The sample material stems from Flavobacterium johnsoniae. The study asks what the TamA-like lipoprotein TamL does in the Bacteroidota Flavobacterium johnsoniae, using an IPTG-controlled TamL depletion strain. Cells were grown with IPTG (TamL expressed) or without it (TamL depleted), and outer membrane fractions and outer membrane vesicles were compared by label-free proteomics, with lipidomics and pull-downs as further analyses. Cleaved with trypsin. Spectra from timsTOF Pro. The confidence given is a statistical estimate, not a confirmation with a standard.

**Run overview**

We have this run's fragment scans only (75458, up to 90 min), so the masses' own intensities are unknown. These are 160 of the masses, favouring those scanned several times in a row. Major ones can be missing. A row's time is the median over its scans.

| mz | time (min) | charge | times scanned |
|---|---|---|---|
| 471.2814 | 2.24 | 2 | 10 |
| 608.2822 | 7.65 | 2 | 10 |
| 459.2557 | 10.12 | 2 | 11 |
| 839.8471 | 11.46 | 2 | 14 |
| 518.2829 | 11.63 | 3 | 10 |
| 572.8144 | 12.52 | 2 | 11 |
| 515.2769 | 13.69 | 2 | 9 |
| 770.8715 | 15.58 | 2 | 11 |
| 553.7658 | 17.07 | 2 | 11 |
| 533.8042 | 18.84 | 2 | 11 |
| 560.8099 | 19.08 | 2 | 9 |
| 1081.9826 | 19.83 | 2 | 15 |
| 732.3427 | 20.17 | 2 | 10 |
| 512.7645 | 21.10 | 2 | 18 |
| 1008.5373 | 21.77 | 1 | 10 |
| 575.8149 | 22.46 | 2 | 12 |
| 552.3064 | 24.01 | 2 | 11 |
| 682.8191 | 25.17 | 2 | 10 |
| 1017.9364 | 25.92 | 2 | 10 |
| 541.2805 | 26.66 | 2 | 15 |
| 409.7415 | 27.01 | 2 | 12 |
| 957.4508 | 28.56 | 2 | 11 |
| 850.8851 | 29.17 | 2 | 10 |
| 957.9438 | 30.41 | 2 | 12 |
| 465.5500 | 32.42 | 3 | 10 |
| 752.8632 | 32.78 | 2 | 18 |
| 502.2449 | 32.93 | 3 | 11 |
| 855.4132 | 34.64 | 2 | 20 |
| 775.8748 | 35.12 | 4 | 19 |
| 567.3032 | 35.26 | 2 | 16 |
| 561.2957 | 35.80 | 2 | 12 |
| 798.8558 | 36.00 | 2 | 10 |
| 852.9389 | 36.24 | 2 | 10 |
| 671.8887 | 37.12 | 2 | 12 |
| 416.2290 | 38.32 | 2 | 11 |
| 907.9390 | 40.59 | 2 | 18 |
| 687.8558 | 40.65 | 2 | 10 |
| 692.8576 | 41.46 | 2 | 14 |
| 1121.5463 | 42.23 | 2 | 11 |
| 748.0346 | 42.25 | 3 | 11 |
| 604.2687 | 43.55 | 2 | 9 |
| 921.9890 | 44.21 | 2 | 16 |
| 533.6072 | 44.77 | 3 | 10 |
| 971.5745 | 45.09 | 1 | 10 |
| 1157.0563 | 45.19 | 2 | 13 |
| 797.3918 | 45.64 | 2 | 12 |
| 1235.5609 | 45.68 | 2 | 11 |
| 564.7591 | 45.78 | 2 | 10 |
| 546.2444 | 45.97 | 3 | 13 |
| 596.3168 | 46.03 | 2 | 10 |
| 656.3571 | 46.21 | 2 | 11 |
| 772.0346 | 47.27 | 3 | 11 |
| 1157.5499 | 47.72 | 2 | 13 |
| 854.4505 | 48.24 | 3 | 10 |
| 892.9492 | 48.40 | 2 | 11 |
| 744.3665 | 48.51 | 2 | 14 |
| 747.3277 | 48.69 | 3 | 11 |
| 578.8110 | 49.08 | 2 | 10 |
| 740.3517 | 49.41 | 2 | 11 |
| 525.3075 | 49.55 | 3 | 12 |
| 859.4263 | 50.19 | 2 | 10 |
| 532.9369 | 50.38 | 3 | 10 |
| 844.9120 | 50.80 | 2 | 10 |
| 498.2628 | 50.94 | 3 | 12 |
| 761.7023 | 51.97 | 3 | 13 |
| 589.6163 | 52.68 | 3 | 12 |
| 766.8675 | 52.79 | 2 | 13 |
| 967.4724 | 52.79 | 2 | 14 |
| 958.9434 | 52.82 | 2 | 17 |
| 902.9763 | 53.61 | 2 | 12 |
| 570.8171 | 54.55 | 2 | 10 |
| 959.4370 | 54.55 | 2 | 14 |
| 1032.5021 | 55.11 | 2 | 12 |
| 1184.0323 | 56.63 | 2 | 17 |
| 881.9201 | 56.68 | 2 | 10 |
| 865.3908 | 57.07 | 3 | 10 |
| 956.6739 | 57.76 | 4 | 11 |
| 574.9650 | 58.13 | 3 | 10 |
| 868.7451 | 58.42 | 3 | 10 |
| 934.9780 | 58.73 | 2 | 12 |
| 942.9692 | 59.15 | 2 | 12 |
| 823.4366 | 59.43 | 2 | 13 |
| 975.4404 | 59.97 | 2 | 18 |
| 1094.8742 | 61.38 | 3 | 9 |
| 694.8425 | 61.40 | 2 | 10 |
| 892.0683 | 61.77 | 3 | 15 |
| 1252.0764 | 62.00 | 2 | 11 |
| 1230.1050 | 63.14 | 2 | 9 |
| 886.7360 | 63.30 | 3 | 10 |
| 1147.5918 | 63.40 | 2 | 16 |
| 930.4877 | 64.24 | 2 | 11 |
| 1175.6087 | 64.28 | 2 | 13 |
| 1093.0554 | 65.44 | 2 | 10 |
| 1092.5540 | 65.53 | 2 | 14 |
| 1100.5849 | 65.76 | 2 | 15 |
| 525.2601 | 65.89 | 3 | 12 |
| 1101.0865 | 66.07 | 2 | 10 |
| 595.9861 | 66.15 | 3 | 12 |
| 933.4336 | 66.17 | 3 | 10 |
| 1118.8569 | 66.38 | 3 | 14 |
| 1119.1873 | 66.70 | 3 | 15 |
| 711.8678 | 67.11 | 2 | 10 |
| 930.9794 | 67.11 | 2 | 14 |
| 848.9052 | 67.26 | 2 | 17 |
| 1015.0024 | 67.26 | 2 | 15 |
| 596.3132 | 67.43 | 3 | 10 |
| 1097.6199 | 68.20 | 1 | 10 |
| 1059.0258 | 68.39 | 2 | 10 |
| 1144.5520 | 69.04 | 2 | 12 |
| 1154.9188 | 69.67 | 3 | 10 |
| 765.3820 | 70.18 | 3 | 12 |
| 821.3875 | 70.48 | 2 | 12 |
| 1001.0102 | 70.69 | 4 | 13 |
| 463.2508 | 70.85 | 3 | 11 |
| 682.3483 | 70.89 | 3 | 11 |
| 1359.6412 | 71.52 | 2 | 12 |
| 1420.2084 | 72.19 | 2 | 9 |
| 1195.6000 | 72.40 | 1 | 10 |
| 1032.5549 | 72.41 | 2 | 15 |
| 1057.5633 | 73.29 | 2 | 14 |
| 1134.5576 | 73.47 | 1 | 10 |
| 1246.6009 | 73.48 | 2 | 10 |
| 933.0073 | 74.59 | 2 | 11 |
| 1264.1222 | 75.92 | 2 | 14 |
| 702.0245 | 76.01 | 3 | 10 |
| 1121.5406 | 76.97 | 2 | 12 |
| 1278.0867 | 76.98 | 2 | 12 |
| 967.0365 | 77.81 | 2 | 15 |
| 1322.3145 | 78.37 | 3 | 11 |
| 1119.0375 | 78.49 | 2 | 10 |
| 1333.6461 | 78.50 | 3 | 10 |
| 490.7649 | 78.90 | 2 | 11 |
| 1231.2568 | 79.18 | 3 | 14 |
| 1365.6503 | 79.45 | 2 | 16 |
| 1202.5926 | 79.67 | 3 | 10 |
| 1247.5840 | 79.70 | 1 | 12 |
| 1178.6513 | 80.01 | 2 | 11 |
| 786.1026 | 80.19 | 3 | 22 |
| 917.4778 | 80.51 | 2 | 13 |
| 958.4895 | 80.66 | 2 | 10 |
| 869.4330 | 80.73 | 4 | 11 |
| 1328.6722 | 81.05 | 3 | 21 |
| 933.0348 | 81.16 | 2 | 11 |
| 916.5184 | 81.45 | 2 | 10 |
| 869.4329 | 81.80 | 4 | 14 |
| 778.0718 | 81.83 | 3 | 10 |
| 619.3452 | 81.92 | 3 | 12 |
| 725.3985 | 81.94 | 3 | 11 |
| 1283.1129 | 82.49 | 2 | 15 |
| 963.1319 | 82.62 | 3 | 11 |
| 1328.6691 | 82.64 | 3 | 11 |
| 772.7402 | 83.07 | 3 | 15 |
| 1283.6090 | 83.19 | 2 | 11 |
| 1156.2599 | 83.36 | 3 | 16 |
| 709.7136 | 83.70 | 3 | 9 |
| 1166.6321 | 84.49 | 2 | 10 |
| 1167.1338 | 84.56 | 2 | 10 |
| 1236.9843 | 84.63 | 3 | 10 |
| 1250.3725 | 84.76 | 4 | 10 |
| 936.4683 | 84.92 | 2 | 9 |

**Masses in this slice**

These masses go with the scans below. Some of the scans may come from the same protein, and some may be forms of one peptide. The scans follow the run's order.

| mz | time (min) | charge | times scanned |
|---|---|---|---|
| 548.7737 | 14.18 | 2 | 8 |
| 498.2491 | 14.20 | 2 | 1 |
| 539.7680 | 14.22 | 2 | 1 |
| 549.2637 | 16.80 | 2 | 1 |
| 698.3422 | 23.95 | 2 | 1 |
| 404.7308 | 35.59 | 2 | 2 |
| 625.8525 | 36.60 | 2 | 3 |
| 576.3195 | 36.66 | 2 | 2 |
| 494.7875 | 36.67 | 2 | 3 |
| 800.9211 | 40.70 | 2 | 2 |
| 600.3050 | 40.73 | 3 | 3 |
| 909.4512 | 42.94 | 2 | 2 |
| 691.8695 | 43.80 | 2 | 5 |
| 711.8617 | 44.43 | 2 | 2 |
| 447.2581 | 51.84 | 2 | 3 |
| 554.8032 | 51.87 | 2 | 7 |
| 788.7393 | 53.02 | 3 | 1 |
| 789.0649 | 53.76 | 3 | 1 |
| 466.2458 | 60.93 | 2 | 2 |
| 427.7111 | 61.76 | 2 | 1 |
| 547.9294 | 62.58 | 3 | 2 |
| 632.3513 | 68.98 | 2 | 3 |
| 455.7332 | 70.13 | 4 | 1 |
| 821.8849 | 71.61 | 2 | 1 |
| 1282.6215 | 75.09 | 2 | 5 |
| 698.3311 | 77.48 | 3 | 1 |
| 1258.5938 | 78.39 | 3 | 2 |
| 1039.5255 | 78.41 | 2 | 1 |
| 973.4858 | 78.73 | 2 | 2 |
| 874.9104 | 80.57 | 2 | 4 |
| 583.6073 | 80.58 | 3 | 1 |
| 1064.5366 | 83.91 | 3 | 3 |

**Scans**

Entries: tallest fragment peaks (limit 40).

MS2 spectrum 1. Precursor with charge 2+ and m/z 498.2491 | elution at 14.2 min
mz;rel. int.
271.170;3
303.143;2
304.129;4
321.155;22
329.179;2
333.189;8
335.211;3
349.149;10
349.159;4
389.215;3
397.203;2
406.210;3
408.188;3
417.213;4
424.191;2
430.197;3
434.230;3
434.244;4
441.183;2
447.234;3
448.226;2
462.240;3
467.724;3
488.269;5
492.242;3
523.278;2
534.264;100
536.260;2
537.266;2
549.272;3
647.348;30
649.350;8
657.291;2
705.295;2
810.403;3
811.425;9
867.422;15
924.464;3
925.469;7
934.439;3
Fragment matches: a4 at 321.155 | y3 at 333.189 | b4 at 349.149 | y7-NH3++ at 397.203 | y4-NH3 at 430.197 | a5 at 434.244 | y4 at 447.234 | b5 at 462.240 | y5 at 534.264 | b6 at 549.272 | y6 at 647.348 | y7 at 810.403 | y8 at 867.422 | y9 at 924.464
Leading candidate: AGGYISNASR - 99%
Protein: SusC-like TonB-dependent receptor (Fjoh_4814, A5FAF5)

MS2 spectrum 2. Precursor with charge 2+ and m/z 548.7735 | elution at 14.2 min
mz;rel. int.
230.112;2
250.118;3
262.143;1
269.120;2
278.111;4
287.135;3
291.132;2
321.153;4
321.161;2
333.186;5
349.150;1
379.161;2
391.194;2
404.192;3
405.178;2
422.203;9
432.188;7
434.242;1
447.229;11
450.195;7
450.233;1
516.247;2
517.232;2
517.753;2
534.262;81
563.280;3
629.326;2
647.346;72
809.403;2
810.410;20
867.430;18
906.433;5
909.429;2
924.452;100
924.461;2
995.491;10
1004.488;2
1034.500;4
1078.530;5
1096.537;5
Compared with scan 1, this peptide measures about 101.05 Da heavier. Shared peaks include that scan's y3, y4, y5, y6, y7, y8 and y9. Shifted by that mass: scan 1's b4 to 450.195 (b5 here), b5 to 563.280 (b6 here).
Fragment matches: b3 at 230.112 | b4-H2O at 269.120 | GGY internal at 278.111 | b4 at 287.135 | y3 at 333.186 | AGGY internal at 349.150 | GGYI internal at 391.194 | a5 at 422.203 | b5-H2O at 432.188 | y4 at 447.229 | b5 at 450.195 | y5-H2O at 516.247 | y5-NH3 at 517.232 | y5 at 534.262 | b6 at 563.280 | y6 at 647.346 | y7 at 810.410 | y8 at 867.430 | y9-H2O at 906.433 | y9 at 924.452 | y10 at 995.491 | parent at 1096.537
Leading candidate: TAGGYISNASR - 99%
Protein: SusC-like TonB-dependent receptor (Fjoh_4814, A5FAF5)

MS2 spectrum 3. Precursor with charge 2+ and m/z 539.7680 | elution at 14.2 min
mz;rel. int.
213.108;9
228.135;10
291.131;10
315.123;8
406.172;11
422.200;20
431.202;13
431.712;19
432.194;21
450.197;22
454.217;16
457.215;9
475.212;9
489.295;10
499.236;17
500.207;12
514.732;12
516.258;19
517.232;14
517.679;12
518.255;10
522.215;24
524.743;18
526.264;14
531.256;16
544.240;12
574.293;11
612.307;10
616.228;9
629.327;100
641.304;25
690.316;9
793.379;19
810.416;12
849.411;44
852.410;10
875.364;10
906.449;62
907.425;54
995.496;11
Fragment matches: a5 at 422.200 | b5-H2O at 432.194 | b5 at 450.197 | y5 at 516.258 | parent-NH3++ at 531.256 | y6-NH3 at 612.307 | y6 at 629.327 | y8 at 849.411 | y9 at 906.449
Leading candidate: TAGGYISNAS(-h2o)R - 20%; else TAGGYIS(-h2o)NASR - 20%; else anything else - 60%
Same sequence; the site is what is uncertain.
Protein: SusC-like TonB-dependent receptor (Fjoh_4814, A5FAF5), if the peptide is right

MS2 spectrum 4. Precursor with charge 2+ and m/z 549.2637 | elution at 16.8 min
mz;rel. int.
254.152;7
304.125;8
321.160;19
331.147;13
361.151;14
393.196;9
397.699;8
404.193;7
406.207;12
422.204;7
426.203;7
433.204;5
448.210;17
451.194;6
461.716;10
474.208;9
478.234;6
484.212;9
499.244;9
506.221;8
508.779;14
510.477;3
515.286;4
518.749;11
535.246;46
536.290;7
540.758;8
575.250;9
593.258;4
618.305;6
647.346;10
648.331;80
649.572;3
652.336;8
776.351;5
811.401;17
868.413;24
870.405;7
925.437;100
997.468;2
Relative to scan 2, the neutral mass is about 0.98 Da heavier. Moved by the same mass: scan 2's y4 to 448.210, y5 to 535.246, y6 to 648.331, y7 to 811.401, y8 to 868.413.
Fragment matches: y7++ at 406.207 | y8-NH3++ at 426.203 | y4 at 448.210 | y5 at 535.246 | parent-NH3++ at 540.758 | y6 at 648.331 | y7 at 811.401 | y8 at 868.413 | y9 at 925.437
Leading candidate: TAGGYISN(deam)ASR - 90%
Protein: SusC-like TonB-dependent receptor (Fjoh_4814, A5FAF5)

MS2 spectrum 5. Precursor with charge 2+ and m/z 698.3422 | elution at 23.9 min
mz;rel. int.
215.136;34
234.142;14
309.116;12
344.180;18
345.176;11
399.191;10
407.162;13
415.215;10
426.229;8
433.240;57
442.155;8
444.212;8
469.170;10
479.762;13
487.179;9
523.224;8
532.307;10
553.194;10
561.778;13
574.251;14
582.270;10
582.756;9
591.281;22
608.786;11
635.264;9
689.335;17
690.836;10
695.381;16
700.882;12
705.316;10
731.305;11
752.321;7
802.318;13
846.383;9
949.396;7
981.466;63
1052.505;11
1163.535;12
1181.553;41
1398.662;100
Fragment matches: b2 at 215.136 | y2 at 234.142 | b3 at 344.180 | y3-NH3 at 345.176 | b4 at 415.215 | y4 at 433.240 | y5 at 532.307 | y11-H2O++ at 582.270 | y11-NH3++ at 582.756 | y11++ at 591.281 | parent-H2O++ at 689.335 | y6 at 695.381 | y9 at 981.466 | y10 at 1052.505 | y11-H2O at 1163.535 | y11 at 1181.553
Leading candidate: TLEAGNDYVAQSK - 99%
Protein: SusC-like TonB-dependent receptor (Fjoh_4814, A5FAF5)

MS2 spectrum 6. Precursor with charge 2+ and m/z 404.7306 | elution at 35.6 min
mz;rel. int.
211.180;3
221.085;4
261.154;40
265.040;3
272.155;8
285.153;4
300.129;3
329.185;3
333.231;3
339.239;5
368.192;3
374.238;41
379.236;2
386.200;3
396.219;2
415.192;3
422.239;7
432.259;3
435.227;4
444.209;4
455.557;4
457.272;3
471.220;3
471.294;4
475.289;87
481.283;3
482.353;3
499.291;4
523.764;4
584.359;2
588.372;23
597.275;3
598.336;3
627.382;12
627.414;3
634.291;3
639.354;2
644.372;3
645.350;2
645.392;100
Fragment matches: y3 at 261.154 | TLGG internal at 329.185 | y4 at 374.238 | parent-NH3++ at 396.219 | b4 at 435.227 | y5-H2O at 457.272 | y5 at 475.289 | y6 at 588.372 | y7-H2O at 627.382 | y7 at 645.392
Leading candidate: YGITLGGK - 99%
Protein: SusC-like TonB-dependent receptor (Fjoh_4814, A5FAF5)

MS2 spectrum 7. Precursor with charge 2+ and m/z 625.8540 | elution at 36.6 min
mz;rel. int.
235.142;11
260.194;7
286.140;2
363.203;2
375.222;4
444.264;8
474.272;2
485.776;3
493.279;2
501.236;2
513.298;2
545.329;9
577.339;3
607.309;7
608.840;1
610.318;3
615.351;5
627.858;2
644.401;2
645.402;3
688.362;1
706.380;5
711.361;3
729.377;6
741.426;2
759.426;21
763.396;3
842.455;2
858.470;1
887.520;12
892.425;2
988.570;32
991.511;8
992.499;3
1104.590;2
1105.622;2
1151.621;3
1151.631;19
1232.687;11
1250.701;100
Fragment matches: a2 at 235.142 | y2 at 260.194 | GID internal at 286.140 | y3 at 375.222 | y8++ at 444.264 | b4-H2O at 474.272 | y9-H2O++ at 485.776 | y5 at 545.329 | b5 at 607.309 | y6 at 644.401 | b6-H2O at 688.362 | b6 at 706.380 | y7 at 759.426 | b7 at 763.396 | b8-H2O at 858.470 | y8 at 887.520 | y9 at 988.570 | b9 at 991.511 | b10 at 1104.590 | y10 at 1151.631 | parent at 1250.701
Leading candidate: VYTKDVGIDIK - 99%
Protein: SusC-like TonB-dependent receptor (Fjoh_4814, A5FAF5)

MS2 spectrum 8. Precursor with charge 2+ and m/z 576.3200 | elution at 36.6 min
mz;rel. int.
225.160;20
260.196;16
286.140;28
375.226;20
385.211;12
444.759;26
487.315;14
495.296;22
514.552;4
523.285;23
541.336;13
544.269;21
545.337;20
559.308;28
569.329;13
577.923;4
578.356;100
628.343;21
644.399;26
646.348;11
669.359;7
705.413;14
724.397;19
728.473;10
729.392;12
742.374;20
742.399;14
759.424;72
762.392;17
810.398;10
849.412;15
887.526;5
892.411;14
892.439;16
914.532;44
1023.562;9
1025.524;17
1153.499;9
Compared with scan 7, this peptide measures about 99.07 Da lighter. The peaks in common include that scan's y2, y3, y5, y6, y7 and y8. Moved by the same mass: scan 7's b9 to 892.439 (b8 here).
Fragment matches: y2 at 260.196 | GID internal at 286.140 | y3 at 375.226 | DVGI internal at 385.211 | y5 at 545.337 | y6 at 644.399 | y7-NH3 at 742.399 | y7 at 759.424 | y8 at 887.526 | b8 at 892.439
Leading candidate: YTKDVGIDIK - 99%
Protein: SusC-like TonB-dependent receptor (Fjoh_4814, A5FAF5)

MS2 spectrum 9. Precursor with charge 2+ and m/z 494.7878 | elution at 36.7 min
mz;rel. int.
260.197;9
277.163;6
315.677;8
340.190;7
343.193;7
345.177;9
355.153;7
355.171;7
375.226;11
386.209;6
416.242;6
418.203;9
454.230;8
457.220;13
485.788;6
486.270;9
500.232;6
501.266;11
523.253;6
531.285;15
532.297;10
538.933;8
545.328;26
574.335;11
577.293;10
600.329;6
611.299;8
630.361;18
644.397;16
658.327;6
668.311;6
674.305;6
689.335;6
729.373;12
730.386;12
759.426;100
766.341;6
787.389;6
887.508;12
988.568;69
Against scan 8, the neutral mass is about 163.06 Da lighter. The peaks in common include scan 8's y2, y3, y5, y6 and y7. Moved by the same mass: scan 8's b8 to 729.373 (b7 here).
Fragment matches: y2 at 260.197 | b3 at 345.177 | y3 at 375.226 | parent-NH3++ at 486.270 | b5 at 501.266 | y5 at 545.328 | y6 at 644.397 | b7 at 729.373 | y7 at 759.426 | parent at 988.568
Leading candidate: TKDVGIDIK - 99%
Protein: SusC-like TonB-dependent receptor (Fjoh_4814, A5FAF5)

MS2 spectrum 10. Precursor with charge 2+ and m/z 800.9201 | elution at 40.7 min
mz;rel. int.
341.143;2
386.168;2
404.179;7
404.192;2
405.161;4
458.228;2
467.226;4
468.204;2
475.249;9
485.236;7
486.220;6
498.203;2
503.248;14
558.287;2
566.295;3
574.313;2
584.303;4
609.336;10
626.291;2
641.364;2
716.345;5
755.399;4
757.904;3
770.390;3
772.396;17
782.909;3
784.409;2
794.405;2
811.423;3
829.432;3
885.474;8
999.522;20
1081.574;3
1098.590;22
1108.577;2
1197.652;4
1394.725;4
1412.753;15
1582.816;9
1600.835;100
Fragment matches: b4-H2O at 386.168 | b4 at 404.179 | a5 at 475.249 | b5-H2O at 485.236 | b5-NH3 at 486.220 | b5 at 503.248 | b6-H2O at 584.303 | y5 at 609.336 | b7 at 716.345 | y6 at 772.396 | b8-H2O at 811.423 | b8 at 829.432 | y7 at 885.474 | y8 at 999.522 | y9-NH3 at 1081.574 | y9 at 1098.590 | y10 at 1197.652 | y12-H2O at 1394.725 | y12 at 1412.753 | parent at 1600.835
Leading candidate: STTNVVNIYGNYKK - 99%
Protein: SusC-like TonB-dependent receptor (Fjoh_4814, A5FAF5)

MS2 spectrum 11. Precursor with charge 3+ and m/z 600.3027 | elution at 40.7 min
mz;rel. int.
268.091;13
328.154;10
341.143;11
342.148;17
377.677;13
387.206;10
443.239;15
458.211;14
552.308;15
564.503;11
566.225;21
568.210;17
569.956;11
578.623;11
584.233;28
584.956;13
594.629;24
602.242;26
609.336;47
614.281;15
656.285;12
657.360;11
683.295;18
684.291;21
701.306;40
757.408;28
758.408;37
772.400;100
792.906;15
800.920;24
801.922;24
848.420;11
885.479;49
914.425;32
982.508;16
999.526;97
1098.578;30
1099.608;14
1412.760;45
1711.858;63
Relative to scan 10, the neutral mass is about 198.06 Da heavier. Recurring here: that scan's y5, y6, y7, y8, y9 and y12. Moved by the same mass: that scan's b4 to 602.242 (b6 here), b5 to 701.306 (b7 here), b7 to 914.425 (b9 here).
Fragment matches: b3-H2O at 268.091 | y7++ at 443.239 | y4 at 552.308 | b6-H2O at 584.233 | parent-NH3+++ at 594.629 | b6 at 602.242 | y5 at 609.336 | b7-H2O at 683.295 | b7-NH3 at 684.291 | b7 at 701.306 | y13++ at 757.408 | y6 at 772.400 | y14++ at 800.920 | y7 at 885.479 | b9 at 914.425 | y8-NH3 at 982.508 | y8 at 999.526 | y9 at 1098.578 | y12 at 1412.760 | y15-H2O at 1711.858
Leading candidate: S(-h2o)ESTTNVVNIYGNYKK - 55%; else SE(-h2o)STTNVVNIYGNYKK - 30%
Same sequence; the site is what is uncertain.
Protein: SusC-like TonB-dependent receptor (Fjoh_4814, A5FAF5)

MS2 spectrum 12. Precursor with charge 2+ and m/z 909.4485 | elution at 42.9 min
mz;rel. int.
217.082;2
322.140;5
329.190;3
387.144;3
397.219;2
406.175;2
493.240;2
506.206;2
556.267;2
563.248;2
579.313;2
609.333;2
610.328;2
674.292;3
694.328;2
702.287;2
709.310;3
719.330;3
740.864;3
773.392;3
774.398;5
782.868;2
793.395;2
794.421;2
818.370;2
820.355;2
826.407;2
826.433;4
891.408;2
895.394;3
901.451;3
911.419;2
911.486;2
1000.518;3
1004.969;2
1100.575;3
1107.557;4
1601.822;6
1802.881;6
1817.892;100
Fragment matches: -
Leading candidate: no confident match

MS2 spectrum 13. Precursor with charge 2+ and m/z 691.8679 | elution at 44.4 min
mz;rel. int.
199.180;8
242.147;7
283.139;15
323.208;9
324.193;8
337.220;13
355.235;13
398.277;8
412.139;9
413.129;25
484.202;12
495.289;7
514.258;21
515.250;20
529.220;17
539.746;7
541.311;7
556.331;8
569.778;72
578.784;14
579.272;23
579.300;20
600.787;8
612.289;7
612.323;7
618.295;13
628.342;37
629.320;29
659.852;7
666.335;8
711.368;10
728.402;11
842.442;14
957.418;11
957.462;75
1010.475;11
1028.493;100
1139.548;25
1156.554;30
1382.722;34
Fragment matches: a2 at 199.180 | b3-H2O at 337.220 | b3 at 355.235 | y5 at 515.250 | y11-H2O++ at 569.778 | y11++ at 578.784 | y6 at 628.342 | y8 at 842.442 | y9 at 957.462 | y10-H2O at 1010.475 | y10 at 1028.493 | y11-NH3 at 1139.548 | y11 at 1156.554 | parent at 1382.722
Leading candidate: LLQADDVIT(-h2o)NNGK - 80%; else anything else - 20%
Protein: SusC-like TonB-dependent receptor (Fjoh_4814, A5FAF5), if the peptide is right

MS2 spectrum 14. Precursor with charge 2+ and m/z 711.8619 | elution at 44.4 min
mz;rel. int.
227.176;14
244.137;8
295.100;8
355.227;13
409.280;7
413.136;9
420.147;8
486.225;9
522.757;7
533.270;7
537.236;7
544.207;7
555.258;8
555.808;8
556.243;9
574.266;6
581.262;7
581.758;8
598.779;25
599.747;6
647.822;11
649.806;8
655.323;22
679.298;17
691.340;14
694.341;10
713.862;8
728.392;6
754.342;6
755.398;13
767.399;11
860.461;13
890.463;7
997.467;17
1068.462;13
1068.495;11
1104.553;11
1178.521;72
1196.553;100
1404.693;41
Fragment matches: -
Leading candidate: no peptide assigned

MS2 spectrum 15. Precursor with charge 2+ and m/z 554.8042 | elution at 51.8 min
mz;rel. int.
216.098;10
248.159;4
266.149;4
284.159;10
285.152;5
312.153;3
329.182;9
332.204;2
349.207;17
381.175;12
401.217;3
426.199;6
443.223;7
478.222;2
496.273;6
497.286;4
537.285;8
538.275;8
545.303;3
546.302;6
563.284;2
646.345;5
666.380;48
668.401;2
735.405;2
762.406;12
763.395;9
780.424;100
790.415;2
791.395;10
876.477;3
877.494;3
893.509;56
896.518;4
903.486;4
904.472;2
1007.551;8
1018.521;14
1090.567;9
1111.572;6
Fragment matches: b2 at 216.098 | y2 at 248.159 | b3-NH3 at 312.153 | b3 at 329.182 | y3 at 349.207 | b4-NH3 at 426.199 | b4 at 443.223 | y4 at 496.273 | y6 at 666.380 | y7-H2O at 762.406 | y7-NH3 at 763.395 | y7 at 780.424 | y8-NH3 at 876.477 | y8 at 893.509 | y9 at 1007.551
Leading candidate: TNINLGFTTK - 99%
Protein: SusC-like TonB-dependent receptor (Fjoh_4814, A5FAF5)

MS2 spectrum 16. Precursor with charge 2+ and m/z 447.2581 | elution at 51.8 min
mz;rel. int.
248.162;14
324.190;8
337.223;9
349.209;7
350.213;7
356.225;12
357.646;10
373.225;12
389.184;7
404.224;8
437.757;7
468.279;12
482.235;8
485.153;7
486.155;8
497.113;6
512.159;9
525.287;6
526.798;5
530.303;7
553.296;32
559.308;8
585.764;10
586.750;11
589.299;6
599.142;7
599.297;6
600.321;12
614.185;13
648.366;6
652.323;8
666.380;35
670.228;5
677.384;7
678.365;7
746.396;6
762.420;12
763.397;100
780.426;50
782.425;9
Compared with scan 15, the neutral mass is about 215.09 Da lighter. Shared peaks include scan 15's y2, y3, y6 and y7.
Fragment matches: y2 at 248.162 | b3-NH3 at 324.190 | y3 at 349.209 | y5 at 553.296 | y6-H2O at 648.366 | y6 at 666.380 | y7-H2O at 762.420 | y7-NH3 at 763.397 | y7 at 780.426
Leading candidate: INLGFTTK - 99%
Protein: SusC-like TonB-dependent receptor (Fjoh_4814, A5FAF5)

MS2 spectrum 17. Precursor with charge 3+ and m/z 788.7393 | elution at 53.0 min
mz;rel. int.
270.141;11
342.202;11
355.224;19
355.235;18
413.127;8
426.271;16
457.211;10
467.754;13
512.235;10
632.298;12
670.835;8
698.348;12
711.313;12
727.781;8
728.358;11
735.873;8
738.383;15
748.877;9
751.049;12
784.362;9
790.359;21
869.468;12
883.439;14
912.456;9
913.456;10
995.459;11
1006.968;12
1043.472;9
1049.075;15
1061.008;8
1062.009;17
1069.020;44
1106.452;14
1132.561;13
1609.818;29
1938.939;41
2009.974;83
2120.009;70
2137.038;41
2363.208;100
Fragment matches: b3 at 355.235 | b4 at 426.271 | y4 at 512.235 | y13++ at 698.348 | y14++ at 748.877 | y21+++ at 751.049 | y17++ at 912.456 | y20-NH3++ at 1061.008 | y15 at 1609.818 | y18 at 1938.939 | y19 at 2009.974 | y20-H2O at 2120.009
Leading candidate: LLQADDVITNNGKTVNGVDYSK - 90%
Protein: SusC-like TonB-dependent receptor (Fjoh_4814, A5FAF5)

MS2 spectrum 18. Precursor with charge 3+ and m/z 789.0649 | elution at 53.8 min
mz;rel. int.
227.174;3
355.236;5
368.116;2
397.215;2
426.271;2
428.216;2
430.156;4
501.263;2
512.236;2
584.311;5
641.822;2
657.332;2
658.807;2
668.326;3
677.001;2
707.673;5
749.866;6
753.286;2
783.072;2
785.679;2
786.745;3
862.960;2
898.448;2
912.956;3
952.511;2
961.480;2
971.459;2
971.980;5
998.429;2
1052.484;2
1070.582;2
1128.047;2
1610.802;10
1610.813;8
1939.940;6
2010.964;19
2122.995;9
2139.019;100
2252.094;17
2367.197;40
Relative to scan 17, this peptide measures about 0.98 Da heavier. Recurring here: scan 17's b3, b4 and y4. Shifted by that mass, divided by the ion's charge: that scan's y15 to 1610.802, y17++ to 912.956, y18 to 1939.940, y19 to 2010.964.
Fragment matches: b2 at 227.174 | b3 at 355.236 | y3 at 397.215 | b4 at 426.271 | LQAD internal at 428.216 | QADD internal at 430.156 | y4 at 512.236 | y11++ at 584.311 | y12++ at 641.822 | y6 at 668.326 | parent-H2O+++ at 783.072 | y17++ at 912.956 | b9-NH3 at 952.511 | y15 at 1610.802 | y18 at 1939.940 | y19 at 2010.964 | y20 at 2139.019 | y21 at 2252.094
Leading candidate: LLQADDVITNN(deam)GKTVNGVDYSK - 85%; else LLQADDVITNNGKTVN(deam)GVDYSK - 10%
Same sequence; the site is what is uncertain.
Protein: SusC-like TonB-dependent receptor (Fjoh_4814, A5FAF5)

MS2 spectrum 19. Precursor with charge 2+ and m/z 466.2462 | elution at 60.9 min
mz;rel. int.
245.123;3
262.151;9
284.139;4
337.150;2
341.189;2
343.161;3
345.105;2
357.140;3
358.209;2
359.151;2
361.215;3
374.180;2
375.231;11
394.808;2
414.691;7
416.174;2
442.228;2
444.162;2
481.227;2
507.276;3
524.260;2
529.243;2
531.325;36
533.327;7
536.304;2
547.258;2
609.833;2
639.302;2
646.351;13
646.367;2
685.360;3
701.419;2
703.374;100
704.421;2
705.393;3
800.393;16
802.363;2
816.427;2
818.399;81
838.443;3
Fragment matches: y2-NH3 at 245.123 | y2 at 262.151 | DGDG internal at 345.105 | y3-NH3 at 358.209 | y3 at 375.231 | y5 at 531.325 | y6 at 646.351 | y7-H2O at 685.360 | y7 at 703.374 | y8-H2O at 800.393 | y8 at 818.399
Leading candidate: LDGDGVISR - 99%
Protein: SusC-like TonB-dependent receptor (Fjoh_4814, A5FAF5)

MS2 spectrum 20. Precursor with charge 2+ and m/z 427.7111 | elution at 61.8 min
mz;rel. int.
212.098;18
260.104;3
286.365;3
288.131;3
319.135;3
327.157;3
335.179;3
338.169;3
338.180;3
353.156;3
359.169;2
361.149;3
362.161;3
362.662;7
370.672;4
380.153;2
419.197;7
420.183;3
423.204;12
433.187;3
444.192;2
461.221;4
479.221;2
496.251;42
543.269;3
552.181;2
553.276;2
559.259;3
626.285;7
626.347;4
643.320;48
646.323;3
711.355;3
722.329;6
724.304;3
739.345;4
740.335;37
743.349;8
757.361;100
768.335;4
Fragment matches: y2 at 338.180 | b3 at 359.169 | y6-NH3++ at 370.672 | parent-NH3++ at 419.197 | y4-NH3 at 479.221 | y4 at 496.251 | y5-NH3 at 626.285 | y5 at 643.320 | y6-H2O at 739.345 | y6-NH3 at 740.335 | y6 at 757.361
Leading candidate: PNFGTYR - 95%
Protein: SusC-like TonB-dependent receptor (Fjoh_4814, A5FAF5)

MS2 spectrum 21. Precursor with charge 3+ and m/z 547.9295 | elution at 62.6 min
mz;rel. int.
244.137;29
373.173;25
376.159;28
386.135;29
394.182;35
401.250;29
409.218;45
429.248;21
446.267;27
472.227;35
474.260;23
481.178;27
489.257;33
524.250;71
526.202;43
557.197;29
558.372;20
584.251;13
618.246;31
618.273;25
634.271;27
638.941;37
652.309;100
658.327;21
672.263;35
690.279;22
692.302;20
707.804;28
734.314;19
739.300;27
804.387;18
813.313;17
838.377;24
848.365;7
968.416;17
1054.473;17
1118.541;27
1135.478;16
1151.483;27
Fragment matches: y2-H2O at 244.137 | y3 at 409.218 | y4 at 524.250 | y5 at 652.309 | b7-NH3 at 658.327 | b8 at 804.387 | y6 at 838.377 | y8 at 1054.473 | b10 at 1118.541 | y9-NH3 at 1151.483
Leading candidate: VLGGFNSEWQDFSR - 90%
Protein: SusC-like TonB-dependent receptor (Fjoh_4814, A5FAF5)

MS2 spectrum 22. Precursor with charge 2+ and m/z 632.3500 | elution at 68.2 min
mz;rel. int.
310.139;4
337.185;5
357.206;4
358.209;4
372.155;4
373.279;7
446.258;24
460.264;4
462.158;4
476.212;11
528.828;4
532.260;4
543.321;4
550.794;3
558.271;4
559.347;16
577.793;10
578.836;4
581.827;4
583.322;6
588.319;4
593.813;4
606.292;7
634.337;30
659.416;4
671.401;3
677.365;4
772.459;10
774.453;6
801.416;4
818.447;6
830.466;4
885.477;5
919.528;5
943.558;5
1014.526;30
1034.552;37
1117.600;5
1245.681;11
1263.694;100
Fragment matches: y4 at 446.258 | y8++ at 460.264 | DFNV internal at 476.212 | b10-NH3++ at 550.794 | y5 at 559.347 | y10++ at 581.827 | b5 at 606.292 | y7 at 772.459 | b7-NH3 at 801.416 | b7 at 818.447 | y8 at 919.528 | y9 at 1034.552 | b10 at 1117.600 | parent at 1263.694
Leading candidate: TKDFNVIAEVK - 99%
Protein: SusC-like TonB-dependent receptor (Fjoh_4814, A5FAF5)

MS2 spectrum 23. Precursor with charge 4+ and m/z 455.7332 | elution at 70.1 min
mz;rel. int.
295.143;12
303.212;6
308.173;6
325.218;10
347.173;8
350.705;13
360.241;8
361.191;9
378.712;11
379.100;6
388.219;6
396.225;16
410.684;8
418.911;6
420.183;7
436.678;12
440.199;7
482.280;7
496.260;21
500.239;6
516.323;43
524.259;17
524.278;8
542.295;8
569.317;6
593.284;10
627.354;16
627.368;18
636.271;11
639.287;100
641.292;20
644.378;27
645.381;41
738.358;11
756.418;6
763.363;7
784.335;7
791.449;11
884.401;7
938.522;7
Fragment matches: FF internal at 295.143 | y2 at 303.212 | y3 at 360.241 | y7++ at 396.225 | y5 at 516.323 | b4 at 524.259 | y6-NH3 at 627.354 | b5 at 639.287 | y6 at 644.378 | b6 at 738.358 | y7 at 791.449 | y8 at 938.522
Leading candidate: YRGFDVSGFFQGVGKR - 90%
Protein: SusC-like TonB-dependent receptor (Fjoh_4814, A5FAF5)

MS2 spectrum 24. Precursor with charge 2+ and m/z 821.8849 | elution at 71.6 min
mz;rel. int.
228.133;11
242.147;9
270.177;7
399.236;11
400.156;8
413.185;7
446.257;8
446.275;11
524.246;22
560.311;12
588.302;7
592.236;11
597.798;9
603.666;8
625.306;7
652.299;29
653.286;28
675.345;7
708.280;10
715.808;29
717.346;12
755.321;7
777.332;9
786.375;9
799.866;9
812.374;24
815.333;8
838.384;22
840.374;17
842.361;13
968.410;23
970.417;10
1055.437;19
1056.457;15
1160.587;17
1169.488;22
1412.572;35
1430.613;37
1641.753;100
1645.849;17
Compared with scan 21, the neutral mass is about 0.99 Da heavier. Recurring here: scan 21's y4. Moved by the same mass: scan 21's y5 to 653.286, y8 to 1055.437.
Fragment matches: LGG internal at 228.133 | b3 at 270.177 | y4 at 524.246 | y5 at 653.286 | b7 at 675.345 | y12++ at 715.808 | b8-H2O at 786.375 | y7 at 968.410 | y8 at 1055.437 | y9 at 1169.488 | y12-H2O at 1412.572 | y12 at 1430.613
Leading candidate: VLGGFNSEWQ(deam)DFSR - 80%; else anything else - 20%
Protein: SusC-like TonB-dependent receptor (Fjoh_4814, A5FAF5), if the peptide is right

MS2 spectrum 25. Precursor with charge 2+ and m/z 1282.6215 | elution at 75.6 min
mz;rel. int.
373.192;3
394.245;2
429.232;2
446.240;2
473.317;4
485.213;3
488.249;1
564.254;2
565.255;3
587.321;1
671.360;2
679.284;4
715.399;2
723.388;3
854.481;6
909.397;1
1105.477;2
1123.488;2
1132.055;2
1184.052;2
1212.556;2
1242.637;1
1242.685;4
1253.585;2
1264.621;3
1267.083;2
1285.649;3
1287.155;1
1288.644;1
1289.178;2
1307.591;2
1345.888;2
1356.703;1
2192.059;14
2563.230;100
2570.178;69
Fragment matches: b4 at 373.192 | y5 at 564.254 | y6 at 679.284 | b8-H2O at 723.388 | b9 at 854.481 | y23++ at 1132.055 | b13 at 1242.637 | y22 at 2192.059
Leading candidate: GMLAPGITLPGSFGQSAAQTN(deam)SGNMR - 55%; else anything else - 45%
Protein: SusC-like TonB-dependent receptor (Fjoh_4814, A5FAF5), if the peptide is right

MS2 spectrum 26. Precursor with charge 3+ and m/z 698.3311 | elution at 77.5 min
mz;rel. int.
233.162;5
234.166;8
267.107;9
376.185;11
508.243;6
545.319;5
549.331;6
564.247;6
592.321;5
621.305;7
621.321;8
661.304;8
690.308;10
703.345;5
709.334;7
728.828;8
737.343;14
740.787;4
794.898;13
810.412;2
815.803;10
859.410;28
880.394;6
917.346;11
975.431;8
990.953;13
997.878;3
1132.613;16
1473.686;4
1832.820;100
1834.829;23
Fragment matches: a2 at 233.162 | b3 at 376.185 | y12-NH3++ at 728.828 | y12++ at 737.343 | y6 at 810.412 | y14++ at 859.410 | y12 at 1473.686 | y15 at 1832.820
Leading candidate: IFDMLGASFDWYQRDTK - 90%
Protein: SusC-like TonB-dependent receptor (Fjoh_4814, A5FAF5)

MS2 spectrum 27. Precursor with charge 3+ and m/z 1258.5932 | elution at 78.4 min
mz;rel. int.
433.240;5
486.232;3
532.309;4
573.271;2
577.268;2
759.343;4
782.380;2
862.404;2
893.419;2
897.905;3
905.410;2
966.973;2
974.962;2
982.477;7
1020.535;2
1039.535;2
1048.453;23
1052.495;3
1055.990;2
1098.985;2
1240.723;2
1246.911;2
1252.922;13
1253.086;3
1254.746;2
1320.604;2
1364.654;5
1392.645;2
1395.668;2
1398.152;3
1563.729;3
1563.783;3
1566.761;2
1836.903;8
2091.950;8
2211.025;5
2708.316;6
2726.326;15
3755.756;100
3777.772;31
Against scan 5, this peptide measures about 2378.09 Da heavier. Recurring here: that scan's y4, y5 and y10.
Fragment matches: y4 at 433.240 | b4 at 486.232 | y5 at 532.309 | b5 at 573.271 | b6 at 759.343 | y15++ at 782.380 | y20++ at 1039.535 | b9 at 1048.453 | y10 at 1052.495 | parent-NH3+++ at 1252.922 | y13 at 1395.668 | y15 at 1563.783 | y18 at 1836.903 | b19-H2O at 2091.950 | b20 at 2211.025 | y26-H2O at 2708.316 | y26 at 2726.326
Leading candidate: LAWDSWSAMPYDATTIQTATPATLEAGNDYVAQSK - 90%
Protein: SusC-like TonB-dependent receptor (Fjoh_4814, A5FAF5)

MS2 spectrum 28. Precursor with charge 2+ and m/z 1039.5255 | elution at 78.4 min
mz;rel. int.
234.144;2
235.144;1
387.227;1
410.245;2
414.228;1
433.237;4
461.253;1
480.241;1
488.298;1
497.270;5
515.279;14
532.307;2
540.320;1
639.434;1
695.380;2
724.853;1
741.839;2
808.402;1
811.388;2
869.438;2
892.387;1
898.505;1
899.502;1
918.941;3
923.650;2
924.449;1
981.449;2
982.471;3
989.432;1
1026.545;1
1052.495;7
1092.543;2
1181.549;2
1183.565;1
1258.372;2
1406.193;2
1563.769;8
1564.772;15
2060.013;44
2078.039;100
Against scan 5, this peptide measures about 682.37 Da heavier. Recurring here: that scan's y2, y4, y5, y6, y9, y10 and y11. Shifted by that mass: that scan's b3 to 1026.545 (b10 here).
Fragment matches: y2 at 234.144 | b4 at 414.228 | y4 at 433.237 | b5-H2O at 497.270 | b5 at 515.279 | y5 at 532.307 | y6 at 695.380 | y14-H2O++ at 724.853 | y18++ at 918.941 | y8 at 924.449 | y9 at 981.449 | b10 at 1026.545 | y10 at 1052.495 | y11 at 1181.549 | y15 at 1563.769 | parent at 2078.039
Leading candidate: IQTATPATLEAGNDYVAQSK - 99%
Protein: SusC-like TonB-dependent receptor (Fjoh_4814, A5FAF5)

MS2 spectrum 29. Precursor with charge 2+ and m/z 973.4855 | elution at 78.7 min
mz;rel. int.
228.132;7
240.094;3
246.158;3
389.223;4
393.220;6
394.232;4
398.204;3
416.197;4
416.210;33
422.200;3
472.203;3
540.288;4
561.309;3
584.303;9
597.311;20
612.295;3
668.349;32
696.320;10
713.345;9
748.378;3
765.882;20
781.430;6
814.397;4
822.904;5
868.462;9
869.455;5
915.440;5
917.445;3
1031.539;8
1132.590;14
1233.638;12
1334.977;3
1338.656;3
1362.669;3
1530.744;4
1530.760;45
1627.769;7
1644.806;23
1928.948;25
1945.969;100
Fragment matches: LN internal at 228.132 | y2 at 246.158 | y3 at 393.220 | b4-H2O at 398.204 | b4 at 416.210 | y4 at 540.288 | b6 at 584.303 | y5 at 597.311 | y6 at 668.349 | b7-NH3 at 696.320 | b7 at 713.345 | y14++ at 765.882 | y7 at 781.430 | b8 at 814.397 | y15++ at 822.904 | y8 at 868.462 | b9 at 915.440 | y9 at 1031.539 | y10 at 1132.590 | y11 at 1233.638 | y12 at 1362.669 | y14 at 1530.760 | y15-NH3 at 1627.769 | y15 at 1644.806 | parent at 1945.969
Leading candidate: TSLNPAETTYSIAGFFAR - 99%
Protein: SusC-like TonB-dependent receptor (Fjoh_4814, A5FAF5)

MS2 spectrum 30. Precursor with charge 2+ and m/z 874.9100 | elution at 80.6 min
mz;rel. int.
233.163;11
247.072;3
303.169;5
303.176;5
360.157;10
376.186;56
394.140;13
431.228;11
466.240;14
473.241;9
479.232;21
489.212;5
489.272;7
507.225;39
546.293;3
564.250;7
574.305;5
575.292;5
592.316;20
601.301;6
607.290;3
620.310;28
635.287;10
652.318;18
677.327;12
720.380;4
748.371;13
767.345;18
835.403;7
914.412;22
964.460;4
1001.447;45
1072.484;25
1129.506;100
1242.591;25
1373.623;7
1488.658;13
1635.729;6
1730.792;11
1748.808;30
Relative to scan 26, the neutral mass is about 344.17 Da lighter. Recurring here: scan 26's b3. Shifted by that mass: scan 26's y6 to 466.240 (y3 here), y12 to 1129.506 (y9 here), y15 to 1488.658 (y12 here).
Fragment matches: a2 at 233.163 | y2 at 303.176 | DML internal at 360.157 | b3 at 376.186 | FDM internal at 394.140 | y3 at 466.240 | a4 at 479.232 | b4-H2O at 489.212 | b4 at 507.225 | a5 at 592.316 | b5 at 620.310 | y4-NH3 at 635.287 | y4 at 652.318 | b6 at 677.327 | b7 at 748.371 | y5 at 767.345 | b8 at 835.403 | y6 at 914.412 | b9-H2O at 964.460 | y7 at 1001.447 | y8 at 1072.484 | y9 at 1129.506 | y10 at 1242.591 | y11 at 1373.623 | y12 at 1488.658 | y13 at 1635.729 | parent at 1748.808
Leading candidate: IFDMLGASFDWYQR - 99%
Protein: SusC-like TonB-dependent receptor (Fjoh_4814, A5FAF5)

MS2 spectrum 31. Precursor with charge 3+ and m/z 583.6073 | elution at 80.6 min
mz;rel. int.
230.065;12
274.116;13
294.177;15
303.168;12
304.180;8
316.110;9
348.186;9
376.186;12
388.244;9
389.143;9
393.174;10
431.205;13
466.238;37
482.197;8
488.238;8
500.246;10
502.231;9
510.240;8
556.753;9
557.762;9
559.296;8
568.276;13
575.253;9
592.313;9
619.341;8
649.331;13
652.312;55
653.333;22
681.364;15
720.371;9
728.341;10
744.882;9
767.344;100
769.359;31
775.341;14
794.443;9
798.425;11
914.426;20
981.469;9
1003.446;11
The same neutral mass as scan 30, at another charge and at about the same time. Shared peaks include scan 30's b3, y3, y4, y5 and y6.
Fragment matches: a3 at 348.186 | b3 at 376.186 | y3 at 466.238 | y9-NH3++ at 556.753 | y4 at 652.312 | y5 at 767.344 | y6 at 914.426
Leading candidate: IFDMLGASFDWYQR - 90%
Protein: SusC-like TonB-dependent receptor (Fjoh_4814, A5FAF5)

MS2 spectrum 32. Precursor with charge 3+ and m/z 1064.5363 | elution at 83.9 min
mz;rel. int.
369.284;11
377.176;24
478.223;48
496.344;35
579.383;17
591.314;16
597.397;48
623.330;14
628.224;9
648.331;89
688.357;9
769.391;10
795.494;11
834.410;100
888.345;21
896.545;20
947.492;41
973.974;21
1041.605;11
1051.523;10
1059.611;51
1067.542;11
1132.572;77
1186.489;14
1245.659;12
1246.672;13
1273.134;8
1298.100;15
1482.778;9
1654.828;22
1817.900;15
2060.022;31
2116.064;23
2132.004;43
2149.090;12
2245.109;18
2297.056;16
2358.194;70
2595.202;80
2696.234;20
Fragment matches: y3 at 377.176 | y4 at 478.223 | b5 at 496.344 | b6-H2O at 579.383 | y5 at 591.314 | b6 at 597.397 | y11++ at 623.330 | y6 at 648.331 | y13++ at 769.391 | b8 at 795.494 | y7 at 834.410 | b9 at 896.545 | y8 at 947.492 | b10-H2O at 1041.605 | b10 at 1059.611 | y10 at 1132.572 | y11 at 1245.659 | y11 M+1 at 1246.672 | y22++ at 1298.100 | b13 at 1482.778 | b15 at 1654.828 | b16 at 1817.900 | b18 at 2060.022 | b20 at 2245.109 | b21 at 2358.194 | y22 at 2595.202 | y23 at 2696.234
Leading candidate: LLGLVTPTTYPYYDGYEIGQIWGLTSDR - 99%
Protein: SusC-like TonB-dependent receptor (Fjoh_4814, A5FAF5)

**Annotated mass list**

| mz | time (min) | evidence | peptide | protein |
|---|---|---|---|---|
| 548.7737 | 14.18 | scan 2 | TAGGYISNASR | SusC-like TonB-dependent receptor (A5FAF5) |
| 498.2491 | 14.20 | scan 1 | AGGYISNASR | SusC-like TonB-dependent receptor (A5FAF5) |
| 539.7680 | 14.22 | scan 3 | TAGGYISNAS(-h2o)R (only a guess) | SusC-like TonB-dependent receptor (A5FAF5), if the peptide is right |
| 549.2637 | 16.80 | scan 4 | TAGGYISN(deam)ASR | SusC-like TonB-dependent receptor (A5FAF5) |
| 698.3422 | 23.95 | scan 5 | TLEAGNDYVAQSK | SusC-like TonB-dependent receptor (A5FAF5) |
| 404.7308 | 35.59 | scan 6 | YGITLGGK | SusC-like TonB-dependent receptor (A5FAF5) |
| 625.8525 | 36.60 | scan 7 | VYTKDVGIDIK | SusC-like TonB-dependent receptor (A5FAF5) |
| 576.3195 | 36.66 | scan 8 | YTKDVGIDIK | SusC-like TonB-dependent receptor (A5FAF5) |
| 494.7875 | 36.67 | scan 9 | TKDVGIDIK | SusC-like TonB-dependent receptor (A5FAF5) |
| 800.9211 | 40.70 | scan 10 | STTNVVNIYGNYKK | SusC-like TonB-dependent receptor (A5FAF5) |
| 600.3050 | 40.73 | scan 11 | S(-h2o)ESTTNVVNIYGNYKK (site uncertain) | SusC-like TonB-dependent receptor (A5FAF5) |
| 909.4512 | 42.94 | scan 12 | unknown | - |
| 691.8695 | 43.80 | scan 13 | LLQADDVIT(-h2o)NNGK (uncertain) | SusC-like TonB-dependent receptor (A5FAF5), if the peptide is right |
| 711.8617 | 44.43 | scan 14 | unknown | - |
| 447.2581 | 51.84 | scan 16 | INLGFTTK | SusC-like TonB-dependent receptor (A5FAF5) |
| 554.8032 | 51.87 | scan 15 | TNINLGFTTK | SusC-like TonB-dependent receptor (A5FAF5) |
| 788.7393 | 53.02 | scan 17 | LLQADDVITNNGKTVNGVDYSK | SusC-like TonB-dependent receptor (A5FAF5) |
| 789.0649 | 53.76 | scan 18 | LLQADDVITNN(deam)GKTVNGVDYSK (site uncertain) | SusC-like TonB-dependent receptor (A5FAF5) |
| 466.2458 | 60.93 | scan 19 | LDGDGVISR | SusC-like TonB-dependent receptor (A5FAF5) |
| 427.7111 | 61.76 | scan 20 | PNFGTYR | SusC-like TonB-dependent receptor (A5FAF5) |
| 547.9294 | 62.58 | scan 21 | VLGGFNSEWQDFSR | SusC-like TonB-dependent receptor (A5FAF5) |
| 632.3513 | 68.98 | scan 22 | TKDFNVIAEVK | SusC-like TonB-dependent receptor (A5FAF5) |
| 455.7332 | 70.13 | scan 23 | YRGFDVSGFFQGVGKR | SusC-like TonB-dependent receptor (A5FAF5) |
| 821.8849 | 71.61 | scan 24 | VLGGFNSEWQ(deam)DFSR (uncertain) | SusC-like TonB-dependent receptor (A5FAF5), if the peptide is right |
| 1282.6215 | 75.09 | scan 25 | GMLAPGITLPGSFGQSAAQTN(deam)SGNMR (uncertain) | SusC-like TonB-dependent receptor (A5FAF5), if the peptide is right |
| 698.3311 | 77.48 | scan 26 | IFDMLGASFDWYQRDTK | SusC-like TonB-dependent receptor (A5FAF5) |
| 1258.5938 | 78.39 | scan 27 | LAWDSWSAMPYDATTIQTATPATLEAGNDYVAQSK | SusC-like TonB-dependent receptor (A5FAF5) |
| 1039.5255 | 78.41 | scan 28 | IQTATPATLEAGNDYVAQSK | SusC-like TonB-dependent receptor (A5FAF5) |
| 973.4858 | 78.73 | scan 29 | TSLNPAETTYSIAGFFAR | SusC-like TonB-dependent receptor (A5FAF5) |
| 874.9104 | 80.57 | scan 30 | IFDMLGASFDWYQR | SusC-like TonB-dependent receptor (A5FAF5) |
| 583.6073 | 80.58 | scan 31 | IFDMLGASFDWYQR | SusC-like TonB-dependent receptor (A5FAF5) |
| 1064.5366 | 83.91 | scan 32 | LLGLVTPTTYPYYDGYEIGQIWGLTSDR | SusC-like TonB-dependent receptor (A5FAF5) |

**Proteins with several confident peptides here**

- Scans 1, 2, 4, 5, 6, 7, 8, 9, 10, 11, 15, 16, 17, 18, 19, 20, 21, 22, 23, 26, 27, 28, 29, 30, 31 and 32: 23 peptides of SusC-like TonB-dependent receptor (Fjoh_4814, A5FAF5). These scans cover residues 377-386, 436-442, 448-458, 477-487, 503-553, 562-575, 606-623, 736-763, 831-880, 898-906 and 929-952 of its 1095 residues. Scans 3, 13, 24 and 25 may belong here too.